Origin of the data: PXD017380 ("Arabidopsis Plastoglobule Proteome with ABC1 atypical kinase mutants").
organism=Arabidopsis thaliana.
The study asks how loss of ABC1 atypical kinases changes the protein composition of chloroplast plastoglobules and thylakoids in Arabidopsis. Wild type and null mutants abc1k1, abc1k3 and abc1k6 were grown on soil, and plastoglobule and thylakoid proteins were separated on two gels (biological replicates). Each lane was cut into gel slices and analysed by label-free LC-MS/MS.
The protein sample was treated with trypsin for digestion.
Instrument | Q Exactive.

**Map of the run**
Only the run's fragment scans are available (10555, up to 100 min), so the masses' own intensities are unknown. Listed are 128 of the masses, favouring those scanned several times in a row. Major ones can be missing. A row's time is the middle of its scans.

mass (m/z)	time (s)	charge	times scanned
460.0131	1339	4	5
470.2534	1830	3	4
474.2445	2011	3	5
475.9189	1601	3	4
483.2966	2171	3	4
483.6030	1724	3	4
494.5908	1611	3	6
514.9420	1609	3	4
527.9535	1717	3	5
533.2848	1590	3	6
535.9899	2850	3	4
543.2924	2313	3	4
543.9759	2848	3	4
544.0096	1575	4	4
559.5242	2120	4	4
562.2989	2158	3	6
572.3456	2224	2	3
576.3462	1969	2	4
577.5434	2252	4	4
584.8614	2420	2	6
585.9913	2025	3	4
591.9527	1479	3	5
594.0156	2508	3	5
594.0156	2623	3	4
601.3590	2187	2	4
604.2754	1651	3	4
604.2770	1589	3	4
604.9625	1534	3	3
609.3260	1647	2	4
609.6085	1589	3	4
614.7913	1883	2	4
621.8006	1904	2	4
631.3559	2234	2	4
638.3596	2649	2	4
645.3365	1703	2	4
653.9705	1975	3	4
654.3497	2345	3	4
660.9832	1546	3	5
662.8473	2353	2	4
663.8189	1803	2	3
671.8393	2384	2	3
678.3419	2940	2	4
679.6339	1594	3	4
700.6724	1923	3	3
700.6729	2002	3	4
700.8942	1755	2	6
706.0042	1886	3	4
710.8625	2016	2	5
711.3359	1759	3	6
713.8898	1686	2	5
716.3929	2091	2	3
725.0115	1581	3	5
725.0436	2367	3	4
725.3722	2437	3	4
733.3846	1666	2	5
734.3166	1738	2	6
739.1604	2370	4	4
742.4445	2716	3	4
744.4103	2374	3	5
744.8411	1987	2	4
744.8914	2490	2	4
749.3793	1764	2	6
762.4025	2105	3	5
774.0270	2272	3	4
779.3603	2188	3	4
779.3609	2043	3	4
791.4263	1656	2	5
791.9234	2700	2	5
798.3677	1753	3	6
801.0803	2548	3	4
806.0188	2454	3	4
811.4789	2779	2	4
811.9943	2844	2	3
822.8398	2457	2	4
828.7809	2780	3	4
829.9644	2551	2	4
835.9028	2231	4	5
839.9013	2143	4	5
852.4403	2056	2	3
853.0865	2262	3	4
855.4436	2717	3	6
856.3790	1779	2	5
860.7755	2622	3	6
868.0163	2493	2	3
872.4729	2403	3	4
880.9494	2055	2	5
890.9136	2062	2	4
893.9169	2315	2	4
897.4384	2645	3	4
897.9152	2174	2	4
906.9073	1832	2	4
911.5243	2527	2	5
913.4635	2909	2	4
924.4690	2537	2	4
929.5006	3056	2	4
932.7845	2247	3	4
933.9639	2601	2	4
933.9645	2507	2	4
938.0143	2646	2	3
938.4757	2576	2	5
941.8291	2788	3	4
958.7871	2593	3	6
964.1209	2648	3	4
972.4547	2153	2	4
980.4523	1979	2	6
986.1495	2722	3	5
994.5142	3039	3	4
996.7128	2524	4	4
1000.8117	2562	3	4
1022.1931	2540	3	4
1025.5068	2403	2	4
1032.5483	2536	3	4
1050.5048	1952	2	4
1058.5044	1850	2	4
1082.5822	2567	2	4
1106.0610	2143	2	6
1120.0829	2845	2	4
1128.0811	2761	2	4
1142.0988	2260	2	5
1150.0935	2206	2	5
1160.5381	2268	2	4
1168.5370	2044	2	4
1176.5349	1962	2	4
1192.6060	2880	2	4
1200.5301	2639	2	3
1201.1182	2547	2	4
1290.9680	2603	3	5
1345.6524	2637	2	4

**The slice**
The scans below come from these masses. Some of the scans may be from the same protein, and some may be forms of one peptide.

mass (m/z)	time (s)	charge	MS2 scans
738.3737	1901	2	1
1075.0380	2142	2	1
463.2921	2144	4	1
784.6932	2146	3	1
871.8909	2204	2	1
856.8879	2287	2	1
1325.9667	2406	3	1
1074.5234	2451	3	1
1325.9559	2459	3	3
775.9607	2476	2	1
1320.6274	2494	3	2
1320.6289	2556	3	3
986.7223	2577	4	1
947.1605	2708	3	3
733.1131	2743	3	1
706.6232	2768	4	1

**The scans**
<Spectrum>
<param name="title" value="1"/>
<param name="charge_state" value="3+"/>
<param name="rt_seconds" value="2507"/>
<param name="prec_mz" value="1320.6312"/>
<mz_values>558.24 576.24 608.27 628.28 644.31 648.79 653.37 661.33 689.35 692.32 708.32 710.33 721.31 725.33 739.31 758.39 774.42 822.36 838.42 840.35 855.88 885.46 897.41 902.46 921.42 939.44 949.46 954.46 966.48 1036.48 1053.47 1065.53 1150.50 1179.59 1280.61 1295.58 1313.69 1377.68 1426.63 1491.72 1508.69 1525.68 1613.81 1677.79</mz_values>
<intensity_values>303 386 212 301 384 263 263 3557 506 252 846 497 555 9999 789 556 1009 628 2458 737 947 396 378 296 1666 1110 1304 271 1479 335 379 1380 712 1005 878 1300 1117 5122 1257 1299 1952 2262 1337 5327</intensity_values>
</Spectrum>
Call: MGGTTQYTVNNQMVNATLMNIADNPTNVQLPGM[Oxidation]YNK
Confidence: high, 99%
Runners-up: none in contention
Source protein: Ribulose bisphosphate carboxylase/oxygenase activase, chloroplastic (RCA, P10896)
Matched peaks: 558.24 is b6-H2O | 576.24 is b6 | 628.28 is y5 | 653.37 is PTNVQL internal | 661.33 is y6-CH4SO | 689.35 is y12++ | 721.31 is b7-H2O | 725.33 is y6 | 739.31 is b7 | 774.42 is y7-CH4SO | 822.36 is b8-H2O | 838.42 is y7 | 840.35 is b8 | 921.42 is b9-H2O | 939.44 is b9 | 949.46 is y8-NH3 | 966.48 is y8 | 1053.47 is b10 | 1065.53 is y9 | 1150.50 is b11-NH3 | 1179.59 is y10 | 1280.61 is y11 | 1295.58 is b12 | 1313.69 is y12-CH4SO | 1377.68 is y12 | 1426.63 is b13 | 1491.72 is y13 | 1525.68 is b14 | 1613.81 is y15-CH4SO | 1677.79 is y15

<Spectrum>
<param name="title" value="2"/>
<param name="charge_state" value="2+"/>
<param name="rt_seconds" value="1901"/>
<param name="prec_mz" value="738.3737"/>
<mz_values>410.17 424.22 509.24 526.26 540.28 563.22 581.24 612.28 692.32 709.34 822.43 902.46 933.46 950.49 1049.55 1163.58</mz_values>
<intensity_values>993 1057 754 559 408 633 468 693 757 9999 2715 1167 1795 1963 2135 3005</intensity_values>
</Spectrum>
Call: NPTNVQLPGMYNK
Confidence: high, 99%
Runners-up: none in contention
Source protein: Ribulose bisphosphate carboxylase/oxygenase activase, chloroplastic (RCA, P10896)
Matched peaks: 410.17 is b4-NH3 | 424.22 is y3 | 509.24 is b5-NH3 | 526.26 is b5 | 540.28 is PTNVQ internal | 612.28 is y5 | 692.32 is y6-NH3 | 709.34 is y6 | 822.43 is y7 | 933.46 is y8-NH3 | 950.49 is y8 | 1049.55 is y9 | 1163.58 is y10

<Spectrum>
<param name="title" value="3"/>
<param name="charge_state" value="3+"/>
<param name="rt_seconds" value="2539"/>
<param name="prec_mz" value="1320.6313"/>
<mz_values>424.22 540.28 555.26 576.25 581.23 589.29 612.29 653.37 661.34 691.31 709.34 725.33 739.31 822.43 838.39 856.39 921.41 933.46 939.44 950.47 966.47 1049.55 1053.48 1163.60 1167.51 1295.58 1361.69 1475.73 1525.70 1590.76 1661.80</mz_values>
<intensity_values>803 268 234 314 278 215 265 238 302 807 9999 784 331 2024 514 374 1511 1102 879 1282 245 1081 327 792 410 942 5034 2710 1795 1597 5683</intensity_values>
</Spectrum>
The same precursor as scan 1. A modification may sit on another residue here, which would move the fragments between the two sites. The peaks in common include that scan's b6, b7, b9, b10, b12 and b14.
Call: MGGTTQYTVNNQMVNATLM[Oxidation]NIADNPTNVQLPGMYNK
Confidence: medium, 75%
Runners-up: MGGTTQYTVNNQM[Oxidation]VNATLMNIADNPTNVQLPGMYNK - very low, 25%
Same sequence; the site is what is uncertain.
Source protein: Ribulose bisphosphate carboxylase/oxygenase activase, chloroplastic (RCA, P10896)
Matched peaks under the best match: 424.22 is y3 | 540.28 is PTNVQ internal | 555.26 is y4 | 576.25 is b6 | 612.29 is y5 | 653.37 is PTNVQL internal | 709.34 is y6 | 739.31 is b7 | 822.43 is y7 | 921.41 is b9-H2O | 933.46 is y8-NH3 | 939.44 is b9 | 950.47 is y8 | 1049.55 is y9 | 1053.48 is b10 | 1163.60 is y10 | 1167.51 is b11 | 1295.58 is b12 | 1361.69 is y12 | 1475.73 is y13 | 1525.70 is b14 | 1590.76 is y14 | 1661.80 is y15

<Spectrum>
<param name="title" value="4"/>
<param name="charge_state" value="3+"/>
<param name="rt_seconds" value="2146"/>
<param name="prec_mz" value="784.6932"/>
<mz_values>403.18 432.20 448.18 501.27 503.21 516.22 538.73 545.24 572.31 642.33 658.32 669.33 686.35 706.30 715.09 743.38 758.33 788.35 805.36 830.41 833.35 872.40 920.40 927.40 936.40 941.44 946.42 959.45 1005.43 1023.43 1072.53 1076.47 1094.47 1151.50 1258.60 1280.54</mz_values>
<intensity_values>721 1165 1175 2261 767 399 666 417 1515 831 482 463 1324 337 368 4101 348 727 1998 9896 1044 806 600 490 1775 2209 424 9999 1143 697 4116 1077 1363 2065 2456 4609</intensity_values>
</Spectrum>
Call: M[Dioxidation]GINPIM[Oxidation]MSAGELESGNAGEPAK
Confidence: medium, 80%
Runners-up: none of these - very low, 20%
Source protein: Ribulose bisphosphate carboxylase/oxygenase activase, chloroplastic (RCA, P10896), if the peptide is right
Matched peaks: 501.27 is y5 | 545.24 is b5 | 572.31 is y6 | 658.32 is b6 | 669.33 is y7-NH3 | 686.35 is y7 | 743.38 is y8 | 788.35 is b7-NH3 | 805.36 is b7 | 830.41 is y9 | 872.40 is b8-CH4SO | 936.40 is b8 | 941.44 is y10-H2O | 959.45 is y10 | 1005.43 is b9-H2O | 1023.43 is b9 | 1072.53 is y11 | 1076.47 is b10-H2O | 1094.47 is b10 | 1151.50 is b11 | 1258.60 is y13 | 1280.54 is b12

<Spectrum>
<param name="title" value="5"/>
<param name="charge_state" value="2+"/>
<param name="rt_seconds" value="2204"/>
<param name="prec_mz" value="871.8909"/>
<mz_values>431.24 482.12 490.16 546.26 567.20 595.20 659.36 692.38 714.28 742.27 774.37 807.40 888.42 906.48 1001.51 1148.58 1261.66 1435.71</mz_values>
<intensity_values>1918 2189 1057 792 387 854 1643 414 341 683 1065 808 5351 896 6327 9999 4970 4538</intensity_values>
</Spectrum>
Call: M[Oxidation]C[Carbamidomethyl]C[Propionamide]LFINDLDAGAGR
Confidence: fairly high, 90%
Runners-up: none in contention
Source protein: Ribulose bisphosphate carboxylase/oxygenase activase, chloroplastic (RCA, P10896)
Matched peaks: 431.24 is y5 | 482.12 is b3 | 546.26 is y6 | 595.20 is b4 | 659.36 is y7 | 714.28 is a5 | 742.27 is b5 | 774.37 is y8 | 888.42 is y9 | 1001.51 is y10 | 1148.58 is y11 | 1261.66 is y12 | 1435.71 is y13

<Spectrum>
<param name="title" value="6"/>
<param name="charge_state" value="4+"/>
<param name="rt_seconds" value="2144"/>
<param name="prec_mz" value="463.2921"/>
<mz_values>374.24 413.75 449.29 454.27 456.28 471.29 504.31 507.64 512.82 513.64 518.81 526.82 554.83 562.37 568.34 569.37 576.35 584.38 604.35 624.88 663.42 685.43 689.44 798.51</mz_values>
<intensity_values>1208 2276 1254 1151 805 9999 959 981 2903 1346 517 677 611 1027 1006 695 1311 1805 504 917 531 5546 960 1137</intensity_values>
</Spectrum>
Call: LVVHITKNFLTLPNIK
Confidence: fairly high, 90%
Runners-up: none in contention
Source protein: Ribulose bisphosphate carboxylase/oxygenase activase, chloroplastic (RCA, P10896)
Matched peaks: 374.24 is y3 | 449.29 is b4 | 454.27 is y4-NH3 | 471.29 is y4 | 513.64 is y13+++ | 526.82 is b9++ | 562.37 is b5 | 584.38 is y5 | 624.88 is b11-H2O++ | 663.42 is b6 | 685.43 is y6 | 798.51 is y7

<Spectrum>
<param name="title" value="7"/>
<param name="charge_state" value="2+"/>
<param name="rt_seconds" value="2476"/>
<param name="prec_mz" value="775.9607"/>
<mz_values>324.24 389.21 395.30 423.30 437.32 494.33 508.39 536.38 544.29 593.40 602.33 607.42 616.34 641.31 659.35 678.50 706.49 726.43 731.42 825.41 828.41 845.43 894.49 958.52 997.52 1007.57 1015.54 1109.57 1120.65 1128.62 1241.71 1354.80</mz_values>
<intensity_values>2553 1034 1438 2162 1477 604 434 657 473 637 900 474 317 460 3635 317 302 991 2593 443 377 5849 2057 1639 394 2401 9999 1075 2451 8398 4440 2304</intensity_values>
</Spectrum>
Call: VPLILGIWGGK[Formyl]GQGK
Confidence: fairly high, 90%
Runners-up: none in contention
Source protein: Ribulose bisphosphate carboxylase/oxygenase activase, chloroplastic (RCA, P10896)
Matched peaks: 389.21 is y4 | 395.30 is a4 | 423.30 is b4 | 494.33 is PLILG internal | 508.39 is a5 | 536.38 is b5 | 593.40 is b6 | 602.33 is y6 | 607.42 is PLILGI internal | 659.35 is y7 | 678.50 is a7 | 706.49 is b7 | 726.43 is y14++ | 828.41 is y8-NH3 | 845.43 is y8 | 958.52 is y9 | 1015.54 is y10 | 1128.62 is y11 | 1241.71 is y12 | 1354.80 is y13

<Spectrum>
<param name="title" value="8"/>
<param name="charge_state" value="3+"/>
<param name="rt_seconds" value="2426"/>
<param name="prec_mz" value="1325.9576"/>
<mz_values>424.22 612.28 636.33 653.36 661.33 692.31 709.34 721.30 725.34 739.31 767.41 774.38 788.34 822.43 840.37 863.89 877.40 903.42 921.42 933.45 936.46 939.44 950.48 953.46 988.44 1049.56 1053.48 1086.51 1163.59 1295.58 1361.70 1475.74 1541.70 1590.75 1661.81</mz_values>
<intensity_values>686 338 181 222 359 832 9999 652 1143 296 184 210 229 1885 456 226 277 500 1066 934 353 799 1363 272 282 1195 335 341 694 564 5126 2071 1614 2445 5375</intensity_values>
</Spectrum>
Relative to scan 1, the neutral mass is about 15.98 Da heavier. The peaks in common include scan 1's b7, b9, b10 and b12.
Call: MGGTTQYTVNNQM[Oxidation]VNATLM[Oxidation]NIADNPTNVQLPGMYNK
Confidence: fairly high, 90%
Runners-up: none in contention
Source protein: Ribulose bisphosphate carboxylase/oxygenase activase, chloroplastic (RCA, P10896)
Matched peaks: 424.22 is y3 | 612.28 is y5 | 653.36 is PTNVQL internal | 692.31 is y6-NH3 | 709.34 is y6 | 721.30 is b7-H2O | 739.31 is b7 | 822.43 is y7 | 840.37 is b8 | 921.42 is b9-H2O | 933.45 is y8-NH3 | 936.46 is y17-NH3++ | 939.44 is b9 | 950.48 is y8 | 1049.56 is y9 | 1053.48 is b10 | 1163.59 is y10 | 1295.58 is b12 | 1361.70 is y12 | 1475.74 is y13 | 1541.70 is b14 | 1590.75 is y14 | 1661.81 is y15

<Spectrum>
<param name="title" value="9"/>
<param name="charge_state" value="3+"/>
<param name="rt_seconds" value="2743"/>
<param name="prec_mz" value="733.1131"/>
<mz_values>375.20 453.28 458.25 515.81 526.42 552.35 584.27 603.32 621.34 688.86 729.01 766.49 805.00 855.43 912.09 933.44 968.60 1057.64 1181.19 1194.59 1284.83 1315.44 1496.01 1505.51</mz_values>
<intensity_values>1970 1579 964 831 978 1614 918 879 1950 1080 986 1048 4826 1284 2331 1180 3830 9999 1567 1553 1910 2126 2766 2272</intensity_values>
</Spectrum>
Call: NFLTLPNIKVPLILGIW[Trp->Kynurenin]GGK
Confidence: very low, 35%
Runners-up: none of these - medium, 65%
Source protein: Ribulose bisphosphate carboxylase/oxygenase activase, chloroplastic (RCA, P10896), if the peptide is right
Matched peaks: 375.20 is b3 | 453.28 is PNIK internal | 552.35 is PNIKV internal | 621.34 is y6 | 805.00 is y15++ | 968.60 is y18++ | 1057.64 is y10 | 1284.83 is y12

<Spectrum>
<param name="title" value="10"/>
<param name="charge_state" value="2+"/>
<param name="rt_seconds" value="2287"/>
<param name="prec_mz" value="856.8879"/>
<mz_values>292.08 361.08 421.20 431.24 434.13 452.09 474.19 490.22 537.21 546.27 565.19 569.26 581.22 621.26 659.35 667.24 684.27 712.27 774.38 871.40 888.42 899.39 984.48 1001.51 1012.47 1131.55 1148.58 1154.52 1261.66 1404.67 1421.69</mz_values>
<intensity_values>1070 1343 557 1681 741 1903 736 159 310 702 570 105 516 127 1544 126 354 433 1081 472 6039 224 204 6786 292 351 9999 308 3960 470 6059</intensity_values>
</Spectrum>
Against scan 5, the neutral mass is about 30.01 Da lighter. Recurring here: scan 5's y5, y6, y7, y8, y9, y10, y11 and y12. Moved by the same mass: scan 5's b4 to 565.19, b5 to 712.27.
Call: MC[Carbamidomethyl]C[Carbamidomethyl]LFINDLDAGAGR
Confidence: high, 99%
Runners-up: none in contention
Source protein: Ribulose bisphosphate carboxylase/oxygenase activase, chloroplastic (RCA, P10896)
Matched peaks: 292.08 is b2 | 421.20 is C[Carbamidomethyl]LF internal | 431.24 is y5 | 546.27 is y6 | 565.19 is b4 | 581.22 is C[Carbamidomethyl]C[Carbamidomethyl]LF internal | 659.35 is y7 | 684.27 is a5 | 712.27 is b5 | 774.38 is y8 | 871.40 is y9-NH3 | 888.42 is y9 | 984.48 is y10-NH3 | 1001.51 is y10 | 1131.55 is y11-NH3 | 1148.58 is y11 | 1261.66 is y12 | 1404.67 is y13-NH3 | 1421.69 is y13

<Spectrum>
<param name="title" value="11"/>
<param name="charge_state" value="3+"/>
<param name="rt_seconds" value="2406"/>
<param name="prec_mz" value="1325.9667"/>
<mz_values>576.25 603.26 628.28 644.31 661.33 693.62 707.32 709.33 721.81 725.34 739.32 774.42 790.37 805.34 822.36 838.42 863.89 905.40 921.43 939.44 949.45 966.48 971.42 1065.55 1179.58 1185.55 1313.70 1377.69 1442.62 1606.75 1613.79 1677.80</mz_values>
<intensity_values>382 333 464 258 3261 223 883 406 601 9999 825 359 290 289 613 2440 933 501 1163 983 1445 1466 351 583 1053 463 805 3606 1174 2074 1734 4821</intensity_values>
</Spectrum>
Compared with scan 1, the neutral mass is about 16.01 Da heavier. Recurring here: that scan's y5, y6, y7, y8, y9, y10, y12 and y15. Moved by the same mass: scan 1's b13 to 1442.62.
Call: MGGTTQYTVNNQM[Oxidation]VNATLMNIADNPTNVQLPGM[Oxidation]YNK
Confidence: fairly high, 85%
Runners-up: none of these - very low, 15%
Source protein: Ribulose bisphosphate carboxylase/oxygenase activase, chloroplastic (RCA, P10896)
Matched peaks: 576.25 is b6 | 628.28 is y5 | 661.33 is y6-CH4SO | 725.34 is y6 | 739.32 is b7 | 774.42 is y7-CH4SO | 822.36 is b8-H2O | 838.42 is y7 | 921.43 is b9-H2O | 939.44 is b9 | 949.45 is y8-NH3 | 966.48 is y8 | 1065.55 is y9 | 1179.58 is y10 | 1313.70 is y12-CH4SO | 1377.69 is y12 | 1442.62 is b13 | 1606.75 is y14 | 1677.80 is y15

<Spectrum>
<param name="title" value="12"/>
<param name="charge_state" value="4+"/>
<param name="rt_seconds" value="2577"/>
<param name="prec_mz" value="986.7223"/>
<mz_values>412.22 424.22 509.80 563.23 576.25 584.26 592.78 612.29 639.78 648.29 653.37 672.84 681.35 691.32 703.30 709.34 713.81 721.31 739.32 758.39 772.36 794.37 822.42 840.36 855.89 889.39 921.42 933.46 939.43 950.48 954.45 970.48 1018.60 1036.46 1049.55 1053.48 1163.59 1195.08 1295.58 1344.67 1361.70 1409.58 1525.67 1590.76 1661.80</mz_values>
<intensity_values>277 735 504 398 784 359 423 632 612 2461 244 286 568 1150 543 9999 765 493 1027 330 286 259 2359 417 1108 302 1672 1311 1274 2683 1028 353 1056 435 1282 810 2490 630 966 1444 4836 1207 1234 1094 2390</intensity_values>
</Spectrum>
Relative to scan 1, the neutral mass is about 16.01 Da lighter. The peaks in common include scan 1's b6, b7, b8, b9, b10, b12 and b14. Shifted by that mass: scan 1's y6 to 709.34, y7 to 822.42, y8 to 950.48, y10 to 1163.59, y12 to 1361.70.
Call: MGGTTQYTVNNQMVNATLMNIADNPTNVQLPGMYNK
Confidence: fairly high, 90%
Runners-up: none in contention
Source protein: Ribulose bisphosphate carboxylase/oxygenase activase, chloroplastic (RCA, P10896)
Matched peaks: 412.22 is PTNV internal | 424.22 is y3 | 563.23 is PGMYN internal | 576.25 is b6 | 612.29 is y5 | 653.37 is PTNVQL internal | 672.84 is y12-NH3++ | 681.35 is y12++ | 709.34 is y6 | 721.31 is b7-H2O | 739.32 is b7 | 822.42 is y7 | 840.36 is b8 | 921.42 is b9-H2O | 933.46 is y8-NH3 | 939.43 is b9 | 950.48 is y8 | 1036.46 is b10-NH3 | 1049.55 is y9 | 1053.48 is b10 | 1163.59 is y10 | 1295.58 is b12 | 1344.67 is y12-NH3 | 1361.70 is y12 | 1409.58 is b13-NH3 | 1525.67 is b14 | 1590.76 is y14 | 1661.80 is y15

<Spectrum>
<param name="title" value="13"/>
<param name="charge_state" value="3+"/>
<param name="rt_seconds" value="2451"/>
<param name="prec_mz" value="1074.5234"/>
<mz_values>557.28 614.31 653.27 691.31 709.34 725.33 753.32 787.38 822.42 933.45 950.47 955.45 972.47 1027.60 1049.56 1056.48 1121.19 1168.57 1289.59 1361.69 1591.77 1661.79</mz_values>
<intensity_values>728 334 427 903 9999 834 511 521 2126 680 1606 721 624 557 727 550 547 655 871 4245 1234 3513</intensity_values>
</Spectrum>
Compared with scan 8, this peptide measures about 754.30 Da lighter. Shared peaks include that scan's y6, y7, y8, y9, y12 and y15. Moved by the same mass: scan 8's b14 to 787.38 (b7 here).
Call: TVNNQMVNATLM[Oxidation]NIADNPTNVQLPGMYNK
Confidence: fairly high, 90%
Runners-up: none in contention
Source protein: Ribulose bisphosphate carboxylase/oxygenase activase, chloroplastic (RCA, P10896)
Matched peaks: 557.28 is b5 | 709.34 is y6 | 787.38 is b7 | 822.42 is y7 | 933.45 is y8-NH3 | 950.47 is y8 | 955.45 is b9-NH3 | 972.47 is b9 | 1049.56 is y9 | 1056.48 is b10-NH3 | 1168.57 is b11-H2O | 1361.69 is y12 | 1661.79 is y15

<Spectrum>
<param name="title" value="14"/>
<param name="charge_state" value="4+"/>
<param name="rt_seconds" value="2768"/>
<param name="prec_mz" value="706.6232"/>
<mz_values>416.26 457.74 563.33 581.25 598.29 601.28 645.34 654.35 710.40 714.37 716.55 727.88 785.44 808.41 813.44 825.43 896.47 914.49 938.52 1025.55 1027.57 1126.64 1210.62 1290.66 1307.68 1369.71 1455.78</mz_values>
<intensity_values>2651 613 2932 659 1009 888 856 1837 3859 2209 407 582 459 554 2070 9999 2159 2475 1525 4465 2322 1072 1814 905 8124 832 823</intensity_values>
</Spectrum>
Call: IKDEDIVTLVDQFPGQSIDFFGALR
Confidence: high, 99%
Runners-up: none in contention
Source protein: Ribulose bisphosphate carboxylase/oxygenase activase, chloroplastic (RCA, P10896)
Matched peaks: 416.26 is y4 | 457.74 is b8++ | 563.33 is y5 | 601.28 is b5 | 645.34 is y12-H2O++ | 654.35 is y12++ | 710.40 is y6 | 714.37 is b6 | 727.88 is y13++ | 785.44 is a7 | 808.41 is y7-NH3 | 813.44 is b7 | 825.43 is y7 | 896.47 is b8-H2O | 914.49 is b8 | 938.52 is y8 | 1025.55 is y9 | 1027.57 is b9 | 1126.64 is b10 | 1210.62 is y11 | 1290.66 is y12-NH3 | 1307.68 is y12 | 1369.71 is b12

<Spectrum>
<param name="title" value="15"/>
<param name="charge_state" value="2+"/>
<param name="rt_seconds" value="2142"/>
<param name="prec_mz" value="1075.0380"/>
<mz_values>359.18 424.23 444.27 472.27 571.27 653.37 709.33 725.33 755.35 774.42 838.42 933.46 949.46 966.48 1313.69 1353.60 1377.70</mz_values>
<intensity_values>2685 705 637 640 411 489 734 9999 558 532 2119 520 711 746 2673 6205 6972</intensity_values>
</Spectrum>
Relative to scan 1, the neutral mass is about 1810.81 Da lighter. Shared peaks include that scan's y6, y7, y8 and y12.
Call: LMNIADNPTNVQLP[Oxidation]GMYNK
Confidence: low, 55%
Runners-up: LMNIADNPTNVQLPGM[Oxidation]YNK - very low, 30%
Same sequence; the site is what is uncertain.
Source protein: Ribulose bisphosphate carboxylase/oxygenase activase, chloroplastic (RCA, P10896)
Matched peaks under the best match: 359.18 is b3 | 472.27 is b4 | 653.37 is PTNVQL internal | 725.33 is y6 | 755.35 is b7-NH3 | 838.42 is y7 | 949.46 is y8-NH3 | 966.48 is y8 | 1377.70 is y12

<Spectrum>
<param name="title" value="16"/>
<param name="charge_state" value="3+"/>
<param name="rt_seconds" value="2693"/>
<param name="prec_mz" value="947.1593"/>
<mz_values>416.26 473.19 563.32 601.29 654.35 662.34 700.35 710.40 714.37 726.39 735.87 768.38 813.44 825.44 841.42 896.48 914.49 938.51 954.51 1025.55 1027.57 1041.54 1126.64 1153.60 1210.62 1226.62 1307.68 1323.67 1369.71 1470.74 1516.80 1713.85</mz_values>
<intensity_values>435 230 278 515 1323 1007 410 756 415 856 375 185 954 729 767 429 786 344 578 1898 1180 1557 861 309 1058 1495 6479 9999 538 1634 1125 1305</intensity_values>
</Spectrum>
Relative to scan 14, this peptide measures about 15.99 Da heavier. Shared peaks include that scan's b12, y4, y5, y6, y7, y8, y9 and y11. Shifted by that mass, divided by the ion's charge: scan 14's y12 to 1323.67, y12++ to 662.34, y13++ to 735.87.
Call: IKDEDIVTLVDQFP[Oxidation]GQSIDFFGALR
Confidence: medium, 65%
Runners-up: none of these - very low, 35%
Source protein: Ribulose bisphosphate carboxylase/oxygenase activase, chloroplastic (RCA, P10896), if the peptide is right
Matched peaks: 416.26 is y4 | 473.19 is DEDI internal | 563.32 is y5 | 601.29 is b5 | 662.34 is y12++ | 710.40 is y6 | 714.37 is b6 | 735.87 is y13++ | 813.44 is b7 | 825.44 is y7 | 896.48 is b8-H2O | 914.49 is b8 | 938.51 is y8 | 1025.55 is y9 | 1027.57 is b9 | 1126.64 is b10 | 1153.60 is y10 | 1210.62 is y11 | 1323.67 is y12 | 1369.71 is b12 | 1470.74 is y13 | 1516.80 is b13 | 1713.85 is y15

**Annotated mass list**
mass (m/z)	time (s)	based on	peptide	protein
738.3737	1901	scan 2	NPTNVQLPGMYNK	RCA
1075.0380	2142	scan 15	LMNIADNPTNVQLP[Oxidation]GMYNK (site uncertain)	RCA
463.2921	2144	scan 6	LVVHITKNFLTLPNIK	RCA
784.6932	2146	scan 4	M[Dioxidation]GINPIM[Oxidation]MSAGELESGNAGEPAK (uncertain)	RCA, if the peptide is right
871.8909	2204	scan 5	M[Oxidation]C[Carbamidomethyl]C[Propionamide]LFINDLDAGAGR	RCA
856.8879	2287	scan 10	MC[Carbamidomethyl]C[Carbamidomethyl]LFINDLDAGAGR	RCA
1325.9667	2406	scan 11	MGGTTQYTVNNQM[Oxidation]VNATLMNIADNPTNVQLPGM[Oxidation]YNK	RCA
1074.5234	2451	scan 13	TVNNQMVNATLM[Oxidation]NIADNPTNVQLPGMYNK	RCA
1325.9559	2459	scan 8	MGGTTQYTVNNQM[Oxidation]VNATLM[Oxidation]NIADNPTNVQLPGMYNK	RCA
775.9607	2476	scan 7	VPLILGIWGGK[Formyl]GQGK	RCA
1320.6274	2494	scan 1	MGGTTQYTVNNQMVNATLMNIADNPTNVQLPGM[Oxidation]YNK	RCA
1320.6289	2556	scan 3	MGGTTQYTVNNQMVNATLM[Oxidation]NIADNPTNVQLPGMYNK (site uncertain)	RCA
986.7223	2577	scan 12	MGGTTQYTVNNQMVNATLMNIADNPTNVQLPGMYNK	RCA
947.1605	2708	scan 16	IKDEDIVTLVDQFP[Oxidation]GQSIDFFGALR (uncertain)	RCA, if the peptide is right
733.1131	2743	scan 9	NFLTLPNIKVPLILGIW[Trp->Kynurenin]GGK (only a guess)	RCA, if the peptide is right
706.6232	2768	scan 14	IKDEDIVTLVDQFPGQSIDFFGALR	RCA

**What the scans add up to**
- Scans 1, 2, 3, 5, 6, 7, 8, 10, 11, 12, 13, 14 and 15: 8 peptides of Ribulose bisphosphate carboxylase/oxygenase activase, chloroplastic (RCA, P10896). These scans cover residues 141-171, 222-272 and 325-349 of its 474 residues. Scans 4, 9 and 16 may belong here too.